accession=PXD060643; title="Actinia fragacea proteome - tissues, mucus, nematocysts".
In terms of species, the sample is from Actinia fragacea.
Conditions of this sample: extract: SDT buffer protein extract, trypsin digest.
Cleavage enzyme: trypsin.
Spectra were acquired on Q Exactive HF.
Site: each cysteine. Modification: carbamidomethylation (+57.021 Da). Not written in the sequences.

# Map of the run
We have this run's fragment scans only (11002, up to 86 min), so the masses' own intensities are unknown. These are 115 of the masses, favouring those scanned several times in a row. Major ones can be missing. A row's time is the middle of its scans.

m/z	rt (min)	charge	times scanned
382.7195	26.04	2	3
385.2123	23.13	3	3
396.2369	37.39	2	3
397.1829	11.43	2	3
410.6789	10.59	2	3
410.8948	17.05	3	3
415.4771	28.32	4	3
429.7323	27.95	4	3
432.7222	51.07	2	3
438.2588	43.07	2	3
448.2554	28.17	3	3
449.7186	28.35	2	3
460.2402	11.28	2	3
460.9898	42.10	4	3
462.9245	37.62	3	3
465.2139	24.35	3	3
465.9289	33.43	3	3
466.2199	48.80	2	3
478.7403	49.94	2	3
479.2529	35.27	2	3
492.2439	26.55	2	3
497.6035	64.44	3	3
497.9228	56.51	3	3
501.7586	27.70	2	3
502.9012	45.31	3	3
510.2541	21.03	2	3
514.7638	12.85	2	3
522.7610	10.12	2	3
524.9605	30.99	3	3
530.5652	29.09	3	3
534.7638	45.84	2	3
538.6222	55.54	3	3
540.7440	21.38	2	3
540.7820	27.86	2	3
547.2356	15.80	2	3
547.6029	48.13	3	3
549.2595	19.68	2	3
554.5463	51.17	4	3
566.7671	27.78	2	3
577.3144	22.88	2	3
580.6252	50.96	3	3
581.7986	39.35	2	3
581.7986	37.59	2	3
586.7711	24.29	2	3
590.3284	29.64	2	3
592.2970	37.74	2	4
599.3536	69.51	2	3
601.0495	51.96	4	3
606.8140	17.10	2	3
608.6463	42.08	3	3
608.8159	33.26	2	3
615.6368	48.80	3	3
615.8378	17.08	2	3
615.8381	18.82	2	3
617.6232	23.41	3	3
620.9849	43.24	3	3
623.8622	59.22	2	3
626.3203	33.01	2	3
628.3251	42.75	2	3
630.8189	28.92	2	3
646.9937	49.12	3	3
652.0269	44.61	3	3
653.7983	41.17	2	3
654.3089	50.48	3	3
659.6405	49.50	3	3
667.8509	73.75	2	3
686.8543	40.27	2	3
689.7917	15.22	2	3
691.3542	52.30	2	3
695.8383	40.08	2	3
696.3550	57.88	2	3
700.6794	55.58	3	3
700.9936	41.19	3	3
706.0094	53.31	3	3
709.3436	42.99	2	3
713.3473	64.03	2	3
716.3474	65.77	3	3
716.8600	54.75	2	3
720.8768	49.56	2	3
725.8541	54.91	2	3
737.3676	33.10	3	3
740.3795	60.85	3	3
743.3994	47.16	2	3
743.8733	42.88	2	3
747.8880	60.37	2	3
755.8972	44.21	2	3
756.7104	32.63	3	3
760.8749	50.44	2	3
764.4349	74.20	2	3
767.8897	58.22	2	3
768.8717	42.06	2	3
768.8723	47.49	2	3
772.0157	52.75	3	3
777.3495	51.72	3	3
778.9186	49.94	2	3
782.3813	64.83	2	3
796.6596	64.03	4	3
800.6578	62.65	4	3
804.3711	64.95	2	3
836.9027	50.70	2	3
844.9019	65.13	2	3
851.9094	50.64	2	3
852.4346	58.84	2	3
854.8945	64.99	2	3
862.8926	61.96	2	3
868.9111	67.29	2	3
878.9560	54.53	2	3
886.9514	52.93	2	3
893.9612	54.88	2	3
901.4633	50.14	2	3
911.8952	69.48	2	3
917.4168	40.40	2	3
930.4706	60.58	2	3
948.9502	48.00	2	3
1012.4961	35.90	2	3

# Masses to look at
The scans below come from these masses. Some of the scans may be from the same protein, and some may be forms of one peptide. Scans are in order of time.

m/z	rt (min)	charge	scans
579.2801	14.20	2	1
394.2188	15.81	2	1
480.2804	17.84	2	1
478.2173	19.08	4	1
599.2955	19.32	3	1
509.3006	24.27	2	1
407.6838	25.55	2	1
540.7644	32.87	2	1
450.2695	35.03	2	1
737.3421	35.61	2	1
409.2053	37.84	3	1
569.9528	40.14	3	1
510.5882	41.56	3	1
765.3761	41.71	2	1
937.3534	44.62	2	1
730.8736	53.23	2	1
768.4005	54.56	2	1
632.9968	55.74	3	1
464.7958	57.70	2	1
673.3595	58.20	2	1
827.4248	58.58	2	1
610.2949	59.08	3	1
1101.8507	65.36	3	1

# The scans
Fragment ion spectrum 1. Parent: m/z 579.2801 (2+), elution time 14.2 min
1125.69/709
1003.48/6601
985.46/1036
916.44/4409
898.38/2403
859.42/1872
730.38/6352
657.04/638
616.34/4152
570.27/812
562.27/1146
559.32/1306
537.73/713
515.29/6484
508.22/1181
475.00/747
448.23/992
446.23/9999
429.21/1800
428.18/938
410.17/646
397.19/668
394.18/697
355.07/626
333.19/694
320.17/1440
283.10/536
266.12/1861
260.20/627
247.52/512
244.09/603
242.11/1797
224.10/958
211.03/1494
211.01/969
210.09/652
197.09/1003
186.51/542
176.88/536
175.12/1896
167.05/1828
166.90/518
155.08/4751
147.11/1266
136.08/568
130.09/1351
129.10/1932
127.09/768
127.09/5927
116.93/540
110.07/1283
ID: GPSGENGLP[+15.9949]GTR (prob. 0.90)
Protein: Collagen alpha-2(IV) chain-like (LOC116303472, A0A6P8IPT2, Actinia tenebrosa)
What each peak is:
ion	m/z
a2	127.09
b2	155.08
y1	175.12
b3-H2O	224.10
b3	242.11
int EN	244.09
y3	333.19
b5-H2O	410.17
b5	428.18
y4-NH3	429.21
y4	446.23
y5	559.32
p-H2O^2	570.27
y6	616.34
y7	730.38
y8	859.42
y9	916.44
y10-H2O	985.46
y10	1003.48

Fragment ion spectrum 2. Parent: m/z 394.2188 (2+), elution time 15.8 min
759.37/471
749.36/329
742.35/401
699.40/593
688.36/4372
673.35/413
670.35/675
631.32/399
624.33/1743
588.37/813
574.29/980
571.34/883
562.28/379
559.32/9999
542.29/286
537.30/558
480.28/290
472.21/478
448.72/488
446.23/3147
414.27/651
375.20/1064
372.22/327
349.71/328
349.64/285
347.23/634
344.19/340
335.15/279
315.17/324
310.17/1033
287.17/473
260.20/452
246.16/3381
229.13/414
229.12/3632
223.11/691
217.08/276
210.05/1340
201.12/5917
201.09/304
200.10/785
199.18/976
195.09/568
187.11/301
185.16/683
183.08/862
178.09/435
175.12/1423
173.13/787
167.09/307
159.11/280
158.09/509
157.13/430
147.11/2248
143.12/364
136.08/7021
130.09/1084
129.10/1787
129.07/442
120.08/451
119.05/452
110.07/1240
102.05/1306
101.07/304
ID: VELAEAR (prob. 0.99)
Protein: RNA-binding protein FUS-like isoform X1 (LOC116288841, A0A6P8H599, Actinia tenebrosa)
What each peak is:
ion	m/z
imm E	102.05
y1-NH3	158.09
y1	175.12
int AE-H2O	183.08
int AE	201.09
a2	201.12
b2	229.12
y2-NH3	229.13
y2	246.16
y3	375.20
y4	446.23
y5	559.32
y6-H2O	670.35
y6	688.36

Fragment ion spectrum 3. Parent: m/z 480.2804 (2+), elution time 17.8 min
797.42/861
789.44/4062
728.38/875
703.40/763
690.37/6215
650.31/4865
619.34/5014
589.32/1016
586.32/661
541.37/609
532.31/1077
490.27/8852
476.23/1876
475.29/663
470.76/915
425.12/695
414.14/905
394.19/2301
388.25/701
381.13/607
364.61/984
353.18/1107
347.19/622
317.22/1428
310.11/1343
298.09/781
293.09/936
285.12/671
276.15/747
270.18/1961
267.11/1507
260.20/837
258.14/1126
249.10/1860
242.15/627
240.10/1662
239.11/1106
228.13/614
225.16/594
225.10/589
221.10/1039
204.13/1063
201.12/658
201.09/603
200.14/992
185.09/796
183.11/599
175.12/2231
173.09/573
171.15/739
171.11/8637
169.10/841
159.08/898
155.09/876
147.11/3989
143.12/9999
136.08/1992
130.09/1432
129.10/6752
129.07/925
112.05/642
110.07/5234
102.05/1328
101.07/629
ID: AVVASGSALGK (prob. 0.99)
Protein: Adenylate kinase (LOC116301898, A0A6P8IJK9, Actinia tenebrosa)
What each peak is:
ion	m/z
y1-H2O	129.10
y1-NH3	130.09
a2	143.12
y1	147.11
int AS	159.08
b2	171.11
y2	204.13
int ALG	242.15
y6-NH3^2	258.14
b3	270.18
y3	317.22
y4	388.25
y5	475.29
y6	532.31
y7	619.34
y8	690.37
y9	789.44

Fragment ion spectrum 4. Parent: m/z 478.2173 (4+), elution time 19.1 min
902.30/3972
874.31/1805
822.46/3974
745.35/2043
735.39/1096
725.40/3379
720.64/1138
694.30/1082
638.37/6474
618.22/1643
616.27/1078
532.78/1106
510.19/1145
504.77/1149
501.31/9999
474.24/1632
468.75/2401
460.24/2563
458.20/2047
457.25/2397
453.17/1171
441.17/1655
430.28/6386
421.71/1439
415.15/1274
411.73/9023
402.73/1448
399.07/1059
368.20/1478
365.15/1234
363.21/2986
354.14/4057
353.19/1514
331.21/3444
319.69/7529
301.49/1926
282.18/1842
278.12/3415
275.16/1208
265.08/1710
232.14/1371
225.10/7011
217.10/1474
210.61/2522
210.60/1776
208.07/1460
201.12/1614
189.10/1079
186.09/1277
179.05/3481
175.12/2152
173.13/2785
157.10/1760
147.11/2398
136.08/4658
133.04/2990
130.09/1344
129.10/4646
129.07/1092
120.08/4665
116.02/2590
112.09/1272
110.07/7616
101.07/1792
ID: no confident match

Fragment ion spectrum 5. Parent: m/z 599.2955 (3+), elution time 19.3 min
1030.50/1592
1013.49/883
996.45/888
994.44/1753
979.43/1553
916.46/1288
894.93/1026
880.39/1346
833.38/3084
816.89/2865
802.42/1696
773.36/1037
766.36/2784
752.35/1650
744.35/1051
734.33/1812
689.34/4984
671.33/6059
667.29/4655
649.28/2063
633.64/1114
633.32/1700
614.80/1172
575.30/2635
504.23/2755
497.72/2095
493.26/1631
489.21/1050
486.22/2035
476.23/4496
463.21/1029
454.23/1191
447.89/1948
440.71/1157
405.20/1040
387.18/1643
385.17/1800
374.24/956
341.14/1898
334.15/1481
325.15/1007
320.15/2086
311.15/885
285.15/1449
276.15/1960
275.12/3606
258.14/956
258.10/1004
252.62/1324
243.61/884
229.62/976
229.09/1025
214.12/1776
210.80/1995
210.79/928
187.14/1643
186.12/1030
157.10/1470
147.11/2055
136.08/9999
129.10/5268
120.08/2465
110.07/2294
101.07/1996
ID: HHQTYVNNLNVAEEK (prob. 0.99)
Protein: Superoxide dismutase (LOC116292528, A0A6P8HSS1, Actinia tenebrosa)
What each peak is:
ion	m/z
imm Q	101.07
imm H	110.07
y1-H2O	129.10
imm Y	136.08
y1	147.11
int VN-CO	186.12
int VN	214.12
int NN	229.09
y4-H2O^2	229.62
b4-H2O^2	243.61
b4^2	252.62
y2-H2O	258.14
b2	275.12
y2	276.15
int NVA	285.15
b5-H2O^2	325.15
b5^2	334.15
b3-H2O	385.17
y3-H2O	387.18
y3	405.20
b7^2	440.71
y4	476.23
b4-H2O	486.22
b8-NH3^2	489.21
b8^2	497.72
b4	504.23
y5	575.30
b5-H2O	649.28
b5	667.29
y6-H2O	671.33
y6	689.34
b13-NH3^2	752.35
b6	766.36
y7	802.42
b7	880.39
y8	916.46
b8	994.44
y9-NH3	1013.49
y9	1030.50

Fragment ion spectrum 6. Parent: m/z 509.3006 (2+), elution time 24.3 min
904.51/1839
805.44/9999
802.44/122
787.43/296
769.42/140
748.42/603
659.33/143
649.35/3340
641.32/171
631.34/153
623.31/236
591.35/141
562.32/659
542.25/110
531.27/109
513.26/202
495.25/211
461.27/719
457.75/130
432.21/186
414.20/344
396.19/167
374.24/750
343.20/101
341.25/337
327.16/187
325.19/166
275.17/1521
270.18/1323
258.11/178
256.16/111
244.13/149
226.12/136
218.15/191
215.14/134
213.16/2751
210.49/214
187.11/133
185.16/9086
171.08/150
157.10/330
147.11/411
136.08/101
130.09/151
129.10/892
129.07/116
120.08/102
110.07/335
ID: IVGVSTSVGAK (prob. 0.99)
Protein: Uncharacterized protein LOC116287466 (LOC116287466, A0A6P8H327, Actinia tenebrosa)
What each peak is:
ion	m/z
int GA	129.07
y1-H2O	129.10
y1-NH3	130.09
y1	147.11
int VG	157.10
a2	185.16
int VS	187.11
b2	213.16
y2	218.15
int GVS-H2O	226.12
int GVS	244.13
int VGV	256.16
b3	270.18
y3	275.17
int VGVS	343.20
y4	374.24
y5	461.27
y6	562.32
y7-H2O	631.34
y7	649.35
y8	748.42
y9-H2O	787.43
y9	805.44
y10	904.51

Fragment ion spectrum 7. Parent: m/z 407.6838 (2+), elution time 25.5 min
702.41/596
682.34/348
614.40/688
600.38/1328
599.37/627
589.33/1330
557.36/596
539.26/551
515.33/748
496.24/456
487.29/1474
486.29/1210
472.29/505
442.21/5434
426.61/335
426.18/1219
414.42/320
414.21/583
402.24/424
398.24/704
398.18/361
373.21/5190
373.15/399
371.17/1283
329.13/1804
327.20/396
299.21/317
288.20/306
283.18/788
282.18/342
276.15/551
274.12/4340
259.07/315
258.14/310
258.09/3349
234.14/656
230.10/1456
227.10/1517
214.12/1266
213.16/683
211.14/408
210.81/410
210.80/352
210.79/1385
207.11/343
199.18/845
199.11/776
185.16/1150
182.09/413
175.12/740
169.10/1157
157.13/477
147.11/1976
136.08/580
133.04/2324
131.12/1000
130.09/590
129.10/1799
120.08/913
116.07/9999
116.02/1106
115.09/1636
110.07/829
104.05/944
ID: no reliable match

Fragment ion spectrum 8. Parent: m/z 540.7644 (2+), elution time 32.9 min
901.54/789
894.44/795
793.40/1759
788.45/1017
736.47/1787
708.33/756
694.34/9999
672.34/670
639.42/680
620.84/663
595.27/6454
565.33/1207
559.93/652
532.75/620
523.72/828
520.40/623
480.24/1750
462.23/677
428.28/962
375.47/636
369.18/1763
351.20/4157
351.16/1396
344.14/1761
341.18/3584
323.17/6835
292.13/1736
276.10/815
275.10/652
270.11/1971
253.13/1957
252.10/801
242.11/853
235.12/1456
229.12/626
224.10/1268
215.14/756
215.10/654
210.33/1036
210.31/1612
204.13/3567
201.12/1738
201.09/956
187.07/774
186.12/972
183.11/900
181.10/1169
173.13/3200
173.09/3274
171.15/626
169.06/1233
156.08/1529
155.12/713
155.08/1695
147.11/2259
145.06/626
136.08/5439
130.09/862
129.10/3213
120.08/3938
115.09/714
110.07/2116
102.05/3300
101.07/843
ID: EGTVVDEFGK (prob. 0.99)
Protein: Actin-interacting protein 1 (LOC116298675, A0A6P8ICY5, Actinia tenebrosa)
What each peak is:
ion	m/z
a1	102.05
imm F	120.08
y1-H2O	129.10
y1-NH3	130.09
y1	147.11
b2-H2O	169.06
y2-H2O	186.12
b2	187.07
y2	204.13
b3-H2O	270.11
int VDE	344.14
y3	351.20
b4-H2O	369.18
y4-H2O	462.23
y4	480.24
y5	595.27
y6	694.34
y7	793.40
y8	894.44

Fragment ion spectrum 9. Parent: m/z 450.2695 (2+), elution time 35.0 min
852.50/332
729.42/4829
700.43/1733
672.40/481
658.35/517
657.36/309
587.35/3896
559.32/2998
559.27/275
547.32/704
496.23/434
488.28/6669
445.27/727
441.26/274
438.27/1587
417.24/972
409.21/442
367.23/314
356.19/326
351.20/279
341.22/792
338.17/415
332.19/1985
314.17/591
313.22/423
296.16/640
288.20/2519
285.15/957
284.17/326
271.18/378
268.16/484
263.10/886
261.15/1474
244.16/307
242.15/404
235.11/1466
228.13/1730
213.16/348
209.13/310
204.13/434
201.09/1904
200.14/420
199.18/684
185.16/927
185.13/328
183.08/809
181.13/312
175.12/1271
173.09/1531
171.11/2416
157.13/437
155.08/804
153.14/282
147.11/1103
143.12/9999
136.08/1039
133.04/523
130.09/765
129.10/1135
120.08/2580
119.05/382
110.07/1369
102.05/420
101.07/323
ID: GLGINIAGGK (prob. 0.99)
Protein: Protein scribble homolog (LOC116293185, A0A6P8HJ82, Actinia tenebrosa)
What each peak is:
ion	m/z
y1-H2O	129.10
y1-NH3	130.09
a2	143.12
y1	147.11
b2	171.11
a3	200.14
y2	204.13
b3	228.13
int IAG	242.15
y3	261.15
int GIN	285.15
a4	313.22
y4	332.19
b4	341.22
int NIAG	356.19
p-H2O^2	441.26
y5	445.27
y6	559.32
y7	672.40
y8	729.42

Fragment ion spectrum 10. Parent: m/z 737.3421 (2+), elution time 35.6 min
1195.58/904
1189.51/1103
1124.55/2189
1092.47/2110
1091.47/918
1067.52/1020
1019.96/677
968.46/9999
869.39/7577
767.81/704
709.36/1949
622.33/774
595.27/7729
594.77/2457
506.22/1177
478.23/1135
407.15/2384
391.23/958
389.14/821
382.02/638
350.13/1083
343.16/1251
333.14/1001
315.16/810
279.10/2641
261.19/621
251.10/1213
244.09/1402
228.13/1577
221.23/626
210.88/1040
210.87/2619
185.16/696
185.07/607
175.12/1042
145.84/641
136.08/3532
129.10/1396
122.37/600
ID: YDAGVVCSGYQVR (prob. 0.99)
Protein: LOW QUALITY PROTEIN: scavenger receptor cysteine-rich domain superfamily protein-like (LOC116287676, A0A6P8H440, Actinia tenebrosa)
What each peak is:
ion	m/z
imm Y	136.08
y1	175.12
int QV	228.13
int DAG	244.09
a2	251.10
b2	279.10
int DAGV	343.16
b3	350.13
b4-H2O	389.14
b4	407.15
a5	478.23
b5	506.22
y5	622.33
y6	709.36
y7	869.39
y8	968.46
y9	1067.52
y10	1124.55
y11	1195.58

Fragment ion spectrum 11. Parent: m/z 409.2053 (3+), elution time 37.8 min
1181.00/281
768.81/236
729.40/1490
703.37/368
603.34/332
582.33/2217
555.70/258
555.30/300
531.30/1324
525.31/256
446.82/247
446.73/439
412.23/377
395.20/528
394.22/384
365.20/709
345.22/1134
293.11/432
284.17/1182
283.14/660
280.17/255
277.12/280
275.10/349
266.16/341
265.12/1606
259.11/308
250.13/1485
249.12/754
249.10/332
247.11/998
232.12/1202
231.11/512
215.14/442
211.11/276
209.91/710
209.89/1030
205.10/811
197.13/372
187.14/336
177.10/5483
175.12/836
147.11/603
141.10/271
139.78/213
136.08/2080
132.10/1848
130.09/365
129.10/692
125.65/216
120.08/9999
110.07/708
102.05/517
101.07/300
ID: GFEYFGIQHK (prob. 0.99)
Protein: Uncharacterized protein LOC116286621 (LOC116286621, A0A6P8GZW3, Actinia tenebrosa)
What each peak is:
ion	m/z
imm Q	101.07
imm E	102.05
imm H	110.07
imm F	120.08
y1-H2O	129.10
y1-NH3	130.09
imm Y	136.08
y1	147.11
a2	177.10
b2	205.10
int FE-CO	249.12
int FE-H2O	259.11
int EY-CO	265.12
y2-H2O	266.16
int EY-H2O	275.10
int FE	277.12
y2	284.17
int EY	293.11
y6^2	365.20
y3-H2O	394.22
y3-NH3	395.20
y3	412.23
y7^2	446.73
y4	525.31
y5	582.33
y6	729.40

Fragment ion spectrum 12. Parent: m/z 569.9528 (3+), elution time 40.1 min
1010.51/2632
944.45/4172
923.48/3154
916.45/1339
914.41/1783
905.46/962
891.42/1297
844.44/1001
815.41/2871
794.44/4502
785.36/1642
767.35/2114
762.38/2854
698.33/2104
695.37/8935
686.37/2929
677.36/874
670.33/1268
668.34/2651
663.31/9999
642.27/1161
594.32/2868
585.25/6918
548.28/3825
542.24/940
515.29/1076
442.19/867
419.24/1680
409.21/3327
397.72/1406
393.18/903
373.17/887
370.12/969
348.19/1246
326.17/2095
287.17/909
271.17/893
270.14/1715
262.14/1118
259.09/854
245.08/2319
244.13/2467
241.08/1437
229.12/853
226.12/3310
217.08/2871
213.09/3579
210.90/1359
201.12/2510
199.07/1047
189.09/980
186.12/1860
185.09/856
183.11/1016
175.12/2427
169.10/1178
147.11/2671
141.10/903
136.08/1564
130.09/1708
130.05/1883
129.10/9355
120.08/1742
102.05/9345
ID: no reliable match

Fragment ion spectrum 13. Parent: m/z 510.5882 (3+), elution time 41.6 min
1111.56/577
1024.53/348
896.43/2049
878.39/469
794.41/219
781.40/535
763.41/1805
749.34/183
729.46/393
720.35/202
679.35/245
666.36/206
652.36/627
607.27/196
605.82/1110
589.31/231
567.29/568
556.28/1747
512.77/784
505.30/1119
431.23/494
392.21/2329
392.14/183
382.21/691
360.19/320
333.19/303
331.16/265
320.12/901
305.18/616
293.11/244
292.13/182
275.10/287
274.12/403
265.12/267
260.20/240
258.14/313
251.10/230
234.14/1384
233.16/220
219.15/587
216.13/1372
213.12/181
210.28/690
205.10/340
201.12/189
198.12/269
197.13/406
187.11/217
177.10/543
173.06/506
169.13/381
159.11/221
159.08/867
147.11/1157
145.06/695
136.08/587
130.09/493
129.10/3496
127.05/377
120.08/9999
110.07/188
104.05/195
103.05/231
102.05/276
ID: DGFVSKDEFLSASK (prob. 0.99)
Protein: Nucleobindin-2-like (LOC116300255, A0A6P8IEY0, Actinia tenebrosa)
What each peak is:
ion	m/z
imm E	102.05
imm F	120.08
y1-H2O	129.10
y1-NH3	130.09
a2	145.06
y1	147.11
int VS-CO	159.11
b2	173.06
int GF-CO	177.10
int VS	187.11
int LS	201.12
int GF	205.10
y2-H2O	216.13
y2	234.14
a3	292.13
y3	305.18
b3	320.12
int SKD	331.16
int DEF	392.14
y4	392.21
y5	505.30
y9^2	512.77
y10^2	556.28
y11^2	605.82
y6	652.36
y12^2	679.35
b7	749.34
y7	781.40
b8	878.39
y8	896.43
y9	1024.53
y10	1111.56
Looks chimeric with: TGVPVYAWK, charge 2, m/z 510.78; its peaks: b2 159.08, b3 258.14, y2 333.19, y4 567.29, y5 666.36, y6 763.41

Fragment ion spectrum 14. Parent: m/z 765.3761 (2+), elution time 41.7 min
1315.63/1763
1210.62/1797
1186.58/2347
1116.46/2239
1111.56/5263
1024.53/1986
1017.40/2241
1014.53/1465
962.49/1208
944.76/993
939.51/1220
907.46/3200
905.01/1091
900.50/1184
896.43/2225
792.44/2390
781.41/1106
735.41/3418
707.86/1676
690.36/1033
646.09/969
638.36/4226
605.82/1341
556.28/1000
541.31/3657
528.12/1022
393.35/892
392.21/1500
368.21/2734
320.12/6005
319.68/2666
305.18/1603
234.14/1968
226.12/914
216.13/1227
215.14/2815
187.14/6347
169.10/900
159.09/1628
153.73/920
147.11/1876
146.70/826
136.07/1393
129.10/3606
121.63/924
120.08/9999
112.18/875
The same neutral mass as scan 13, in a different charge state and at about the same time. Recurring here: scan 13's y3, y4, y7, y8, y9, y10, y10^2 and y11^2.
ID: DGFVSKDEFLSASK (prob. 0.99)
Protein: Nucleobindin-2-like (LOC116300255, A0A6P8IEY0, Actinia tenebrosa)
What each peak is:
ion	m/z
imm F	120.08
y1-H2O	129.10
y1	147.11
y2-H2O	216.13
y2	234.14
y3	305.18
b3	320.12
y4	392.21
y10^2	556.28
y11^2	605.82
y13^2	707.86
y7	781.41
y8	896.43
y9	1024.53
y10	1111.56
y11	1210.62

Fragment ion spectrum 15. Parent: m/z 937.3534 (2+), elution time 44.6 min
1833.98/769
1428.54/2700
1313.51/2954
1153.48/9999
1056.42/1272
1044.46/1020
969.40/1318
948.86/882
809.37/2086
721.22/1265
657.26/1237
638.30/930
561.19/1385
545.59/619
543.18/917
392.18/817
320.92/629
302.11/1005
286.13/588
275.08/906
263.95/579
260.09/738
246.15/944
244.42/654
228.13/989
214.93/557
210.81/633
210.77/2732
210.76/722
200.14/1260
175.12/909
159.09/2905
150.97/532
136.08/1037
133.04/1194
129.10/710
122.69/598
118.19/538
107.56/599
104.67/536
ID: SGDWDCPSCGNMNFAR (prob. 0.99)
Protein: RNA-binding protein FUS-like isoform X1 (LOC116288841, A0A6P8H599, Actinia tenebrosa)
What each peak is:
ion	m/z
imm C(cam)	133.04
imm W	159.09
y1	175.12
y2	246.15
b3	260.09
int DW	302.11
b5-H2O	543.18
b5	561.19
y5	638.30
y11^2	657.26
b6	721.22
y7	809.37
y8	969.40
y9	1056.42
y10	1153.48
y11	1313.51
y12	1428.54

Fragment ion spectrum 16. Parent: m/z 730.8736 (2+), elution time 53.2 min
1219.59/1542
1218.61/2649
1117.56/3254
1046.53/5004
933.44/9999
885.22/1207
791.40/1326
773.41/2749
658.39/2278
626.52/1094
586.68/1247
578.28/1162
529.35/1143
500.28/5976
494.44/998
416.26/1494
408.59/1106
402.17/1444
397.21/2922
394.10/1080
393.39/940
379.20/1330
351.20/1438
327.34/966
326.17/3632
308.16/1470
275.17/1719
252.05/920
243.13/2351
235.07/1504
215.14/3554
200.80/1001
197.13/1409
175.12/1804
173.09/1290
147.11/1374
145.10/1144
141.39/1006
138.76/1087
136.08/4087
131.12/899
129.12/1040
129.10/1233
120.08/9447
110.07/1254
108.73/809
ID: ELTAICDELIQR (prob. 0.99)
Protein: Transforming acidic coiled-coil-containing protein 3-like (LOC116291270, A0A6P8HD01, Actinia tenebrosa)
What each peak is:
ion	m/z
int TA-CO	145.10
int TA	173.09
y1	175.12
a2	215.14
b2	243.13
b3-H2O	326.17
b4-H2O	397.21
y3	416.26
y4	529.35
y5	658.39
y6	773.41
y7	933.44
y8	1046.53
y9	1117.56
y10	1218.61

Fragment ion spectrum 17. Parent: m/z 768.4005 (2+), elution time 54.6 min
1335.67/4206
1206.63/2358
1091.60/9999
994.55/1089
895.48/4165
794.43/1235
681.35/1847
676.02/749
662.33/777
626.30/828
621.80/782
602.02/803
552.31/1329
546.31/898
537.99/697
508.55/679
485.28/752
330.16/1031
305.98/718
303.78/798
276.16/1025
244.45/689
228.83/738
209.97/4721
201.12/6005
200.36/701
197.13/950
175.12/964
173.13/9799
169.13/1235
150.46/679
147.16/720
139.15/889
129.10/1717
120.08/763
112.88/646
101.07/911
ID: TVEDPVTLEYITR (prob. 0.99)
Protein: Proteasome subunit alpha type (LOC116288513, A0A6P8HEY4, Actinia tenebrosa)
What each peak is:
ion	m/z
int PV-CO	169.13
a2	173.13
y1	175.12
int PV	197.13
b2	201.12
y2	276.16
b3	330.16
y9^2	546.31
y4	552.31
y5	681.35
y6	794.43
y7	895.48
y8	994.55
y9	1091.60
y10	1206.63
y11	1335.67

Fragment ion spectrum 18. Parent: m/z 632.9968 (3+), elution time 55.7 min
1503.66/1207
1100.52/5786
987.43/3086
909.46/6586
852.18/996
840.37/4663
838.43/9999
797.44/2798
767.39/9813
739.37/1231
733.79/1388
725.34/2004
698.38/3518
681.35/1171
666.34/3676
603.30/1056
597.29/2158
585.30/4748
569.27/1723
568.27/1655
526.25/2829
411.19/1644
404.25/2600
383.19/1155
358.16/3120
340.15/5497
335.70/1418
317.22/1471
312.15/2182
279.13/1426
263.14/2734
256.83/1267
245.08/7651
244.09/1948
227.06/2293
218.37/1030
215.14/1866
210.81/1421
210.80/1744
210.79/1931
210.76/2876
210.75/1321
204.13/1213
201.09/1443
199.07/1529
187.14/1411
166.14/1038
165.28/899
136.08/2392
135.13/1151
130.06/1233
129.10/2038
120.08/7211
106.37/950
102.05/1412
ID: DKLNNLVLFDQATYDK (prob. 0.99)
Protein: 40S ribosomal protein S25 (LOC116303144, A0A6P8INN0, Actinia tenebrosa)
What each peak is:
ion	m/z
imm F	120.08
y1-H2O	129.10
imm Y	136.08
y4	526.25
b5-NH3	568.27
b5	585.30
y5	597.29
b6-NH3	681.35
b6	698.38
y6	725.34
b7	797.44
y7	840.37
y8	987.43
y9	1100.52
Looks chimeric with: EDLAATFDSLGK, charge 2, m/z 633.81; its peaks: y2 204.13, b2 245.08, y3 317.22, b3 358.16, y4 404.25, y6 666.34, y7 767.39, y8 838.43, y9 909.46

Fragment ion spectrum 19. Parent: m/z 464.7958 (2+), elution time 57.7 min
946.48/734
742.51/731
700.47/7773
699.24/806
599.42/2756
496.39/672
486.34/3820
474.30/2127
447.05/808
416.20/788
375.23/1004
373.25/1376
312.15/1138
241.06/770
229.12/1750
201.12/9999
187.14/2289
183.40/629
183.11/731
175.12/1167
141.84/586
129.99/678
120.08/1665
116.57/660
ID: DITLLVVR (prob. 0.99)
Protein: Protein scribble homolog (LOC116293185, A0A6P8HJ82, Actinia tenebrosa)
What each peak is:
ion	m/z
y1	175.12
a2	201.12
b2	229.12
b3-H2O	312.15
y3	373.25
y4	486.34
y5	599.42
y6	700.47

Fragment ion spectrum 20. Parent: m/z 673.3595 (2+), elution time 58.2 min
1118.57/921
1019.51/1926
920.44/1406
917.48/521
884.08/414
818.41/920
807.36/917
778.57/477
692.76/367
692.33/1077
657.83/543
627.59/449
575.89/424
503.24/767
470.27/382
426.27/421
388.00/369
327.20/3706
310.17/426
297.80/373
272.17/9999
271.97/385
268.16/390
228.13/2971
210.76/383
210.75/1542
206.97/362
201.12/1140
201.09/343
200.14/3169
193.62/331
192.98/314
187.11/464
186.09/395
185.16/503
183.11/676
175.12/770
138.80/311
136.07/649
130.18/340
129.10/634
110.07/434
ID: NLVVIDFASDPR (prob. 0.99)
Protein: Fasciclin-2-like isoform X1 (LOC116302270, A0A6P8ILU3, Actinia tenebrosa)
What each peak is:
ion	m/z
y1	175.12
a2	200.14
b2	228.13
y2	272.17
b3-NH3	310.17
b3	327.20
b4	426.27
y6	692.33
y7	807.36
y8	920.44
y9	1019.51
y10	1118.57

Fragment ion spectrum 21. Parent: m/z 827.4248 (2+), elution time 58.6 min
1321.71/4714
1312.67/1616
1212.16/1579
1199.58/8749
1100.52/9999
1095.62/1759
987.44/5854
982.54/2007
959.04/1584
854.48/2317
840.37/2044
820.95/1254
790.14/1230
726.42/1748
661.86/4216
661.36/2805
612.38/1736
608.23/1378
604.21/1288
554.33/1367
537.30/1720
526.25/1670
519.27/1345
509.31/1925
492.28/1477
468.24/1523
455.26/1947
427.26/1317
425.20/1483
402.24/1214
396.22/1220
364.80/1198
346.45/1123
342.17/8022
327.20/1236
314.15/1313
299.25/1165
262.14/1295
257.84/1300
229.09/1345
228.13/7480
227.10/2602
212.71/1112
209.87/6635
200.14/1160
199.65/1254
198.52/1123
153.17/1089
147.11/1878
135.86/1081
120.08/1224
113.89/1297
Relative to scan 18, the neutral mass is about 243.13 Da lighter. Shared peaks include that scan's y4, y7, y8 and y9.
ID: LNNLVLFDQATYDK (prob. 0.99)
Protein: 40S ribosomal protein S25 (LOC116303144, A0A6P8INN0, Actinia tenebrosa)
What each peak is:
ion	m/z
imm F	120.08
y1	147.11
a2	200.14
b2	228.13
int NN	229.09
y2	262.14
int NLV	327.20
b3	342.17
y3	425.20
a4	427.26
b4	455.26
y4	526.25
b5-NH3	537.30
b5	554.33
y7	840.37
y8	987.44
y9	1100.52
y10	1199.58
y11	1312.67

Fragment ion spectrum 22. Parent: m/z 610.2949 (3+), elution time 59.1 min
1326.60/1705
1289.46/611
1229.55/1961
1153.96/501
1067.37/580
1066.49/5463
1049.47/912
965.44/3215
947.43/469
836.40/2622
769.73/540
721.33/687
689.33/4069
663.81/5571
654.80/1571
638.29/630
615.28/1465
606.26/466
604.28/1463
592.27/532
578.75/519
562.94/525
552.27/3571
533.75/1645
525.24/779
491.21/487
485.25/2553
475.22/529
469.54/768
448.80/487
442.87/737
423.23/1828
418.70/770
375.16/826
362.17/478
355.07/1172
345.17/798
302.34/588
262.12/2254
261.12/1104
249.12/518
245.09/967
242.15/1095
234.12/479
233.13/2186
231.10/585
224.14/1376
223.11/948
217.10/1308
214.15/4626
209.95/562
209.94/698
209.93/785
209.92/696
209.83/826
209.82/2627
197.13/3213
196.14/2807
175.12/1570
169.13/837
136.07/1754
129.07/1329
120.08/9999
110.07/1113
ID: QIFNPYTEFHEFTR (prob. 0.99)
Protein: EF-hand domain-containing protein D2-like (LOC116296524, A0A6P8HVH6, Actinia tenebrosa)
What each peak is:
ion	m/z
imm H	110.07
imm F	120.08
imm Y	136.07
y1	175.12
a2	214.15
b2-H2O	224.14
int TE	231.10
int PY-CO	233.13
int FN-CO	234.12
b2	242.15
int FT	249.12
int PY	261.12
int FN	262.12
y5^2	345.17
int NPY	375.16
y6^2	418.70
y3	423.23
b4-H2O	485.25
int PYTE	491.21
y8^2	533.75
y4	552.27
p-H2O^3	604.28
y9^2	615.28
y10-H2O^2	654.80
y10^2	663.81
y5	689.33
y6	836.40
y7-H2O	947.43
y7	965.44
y8-NH3	1049.47
y8	1066.49
y9	1229.55
y10	1326.60

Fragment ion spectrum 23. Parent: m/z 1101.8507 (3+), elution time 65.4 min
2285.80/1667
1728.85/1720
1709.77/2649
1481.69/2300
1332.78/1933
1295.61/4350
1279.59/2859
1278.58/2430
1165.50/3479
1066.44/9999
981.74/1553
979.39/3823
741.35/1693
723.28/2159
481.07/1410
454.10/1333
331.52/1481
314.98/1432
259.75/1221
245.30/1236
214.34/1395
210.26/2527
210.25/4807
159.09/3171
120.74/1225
ID: FAHPQSPVTCVAWLDNTTLVSGAQDCCLR (prob. 0.90)
Protein: Actin-interacting protein 1 (LOC116298675, A0A6P8ICY5, Actinia tenebrosa)
What each peak is:
ion	m/z
imm W	159.09
y5	723.28
b13^2	741.35
y8	979.39
y9	1066.44
y10	1165.50
y11	1278.58
y11+i	1279.59
b12	1295.61
b13	1481.69
b15	1709.77

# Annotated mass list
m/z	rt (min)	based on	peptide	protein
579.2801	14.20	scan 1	GPSGENGLP[+15.9949]GTR	Collagen alpha-2(IV) chain-like (A0A6P8IPT2)
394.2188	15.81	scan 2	VELAEAR	RNA-binding protein FUS-like isoform X1 (A0A6P8H599)
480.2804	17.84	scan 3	AVVASGSALGK	Adenylate kinase (A0A6P8IJK9)
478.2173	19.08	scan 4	unlabelled	-
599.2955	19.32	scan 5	HHQTYVNNLNVAEEK	Superoxide dismutase (A0A6P8HSS1)
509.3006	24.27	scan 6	IVGVSTSVGAK	Uncharacterized protein LOC116287466 (A0A6P8H327)
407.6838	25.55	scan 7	unlabelled	-
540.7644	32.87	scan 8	EGTVVDEFGK	Actin-interacting protein 1 (A0A6P8ICY5)
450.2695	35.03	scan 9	GLGINIAGGK	Protein scribble homolog (A0A6P8HJ82)
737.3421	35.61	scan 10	YDAGVVCSGYQVR	LOW QUALITY PROTEIN: scavenger receptor cysteine-rich domain superfamily protein-like (A0A6P8H440)
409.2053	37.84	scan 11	GFEYFGIQHK	Uncharacterized protein LOC116286621 (A0A6P8GZW3)
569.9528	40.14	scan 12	unlabelled	-
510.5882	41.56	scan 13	DGFVSKDEFLSASK	Nucleobindin-2-like (A0A6P8IEY0)
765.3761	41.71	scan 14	DGFVSKDEFLSASK	Nucleobindin-2-like (A0A6P8IEY0)
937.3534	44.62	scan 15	SGDWDCPSCGNMNFAR	RNA-binding protein FUS-like isoform X1 (A0A6P8H599)
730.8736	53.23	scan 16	ELTAICDELIQR	Transforming acidic coiled-coil-containing protein 3-like (A0A6P8HD01)
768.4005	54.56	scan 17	TVEDPVTLEYITR	Proteasome subunit alpha type (A0A6P8HEY4)
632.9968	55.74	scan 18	DKLNNLVLFDQATYDK	40S ribosomal protein S25 (A0A6P8INN0)
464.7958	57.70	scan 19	DITLLVVR	Protein scribble homolog (A0A6P8HJ82)
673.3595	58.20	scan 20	NLVVIDFASDPR	Fasciclin-2-like isoform X1 (A0A6P8ILU3)
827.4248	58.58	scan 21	LNNLVLFDQATYDK	40S ribosomal protein S25 (A0A6P8INN0)
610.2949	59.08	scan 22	QIFNPYTEFHEFTR	EF-hand domain-containing protein D2-like (A0A6P8HVH6)
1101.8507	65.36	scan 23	FAHPQSPVTCVAWLDNTTLVSGAQDCCLR	Actin-interacting protein 1 (A0A6P8ICY5)

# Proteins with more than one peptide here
- Scans 2 and 15: 2 peptides of RNA-binding protein FUS-like isoform X1 (LOC116288841, A0A6P8H599, Actinia tenebrosa). These scans cover residues 284-290 and 336-351 of its 425 residues.
- Scans 8 and 23: 2 peptides of Actin-interacting protein 1 (LOC116298675, A0A6P8ICY5, Actinia tenebrosa). These scans cover residues 220-229 and 573-601 of its 607 residues.
- Scans 9 and 19: 2 peptides of Protein scribble homolog (LOC116293185, A0A6P8HJ82, Actinia tenebrosa). These scans cover residues 686-695 and 756-763 of its 1408 residues.
- Scans 18 and 21: 2 peptides of 40S ribosomal protein S25 (LOC116303144, A0A6P8INN0, Actinia tenebrosa). These scans cover residues 40-55 of its 118 residues.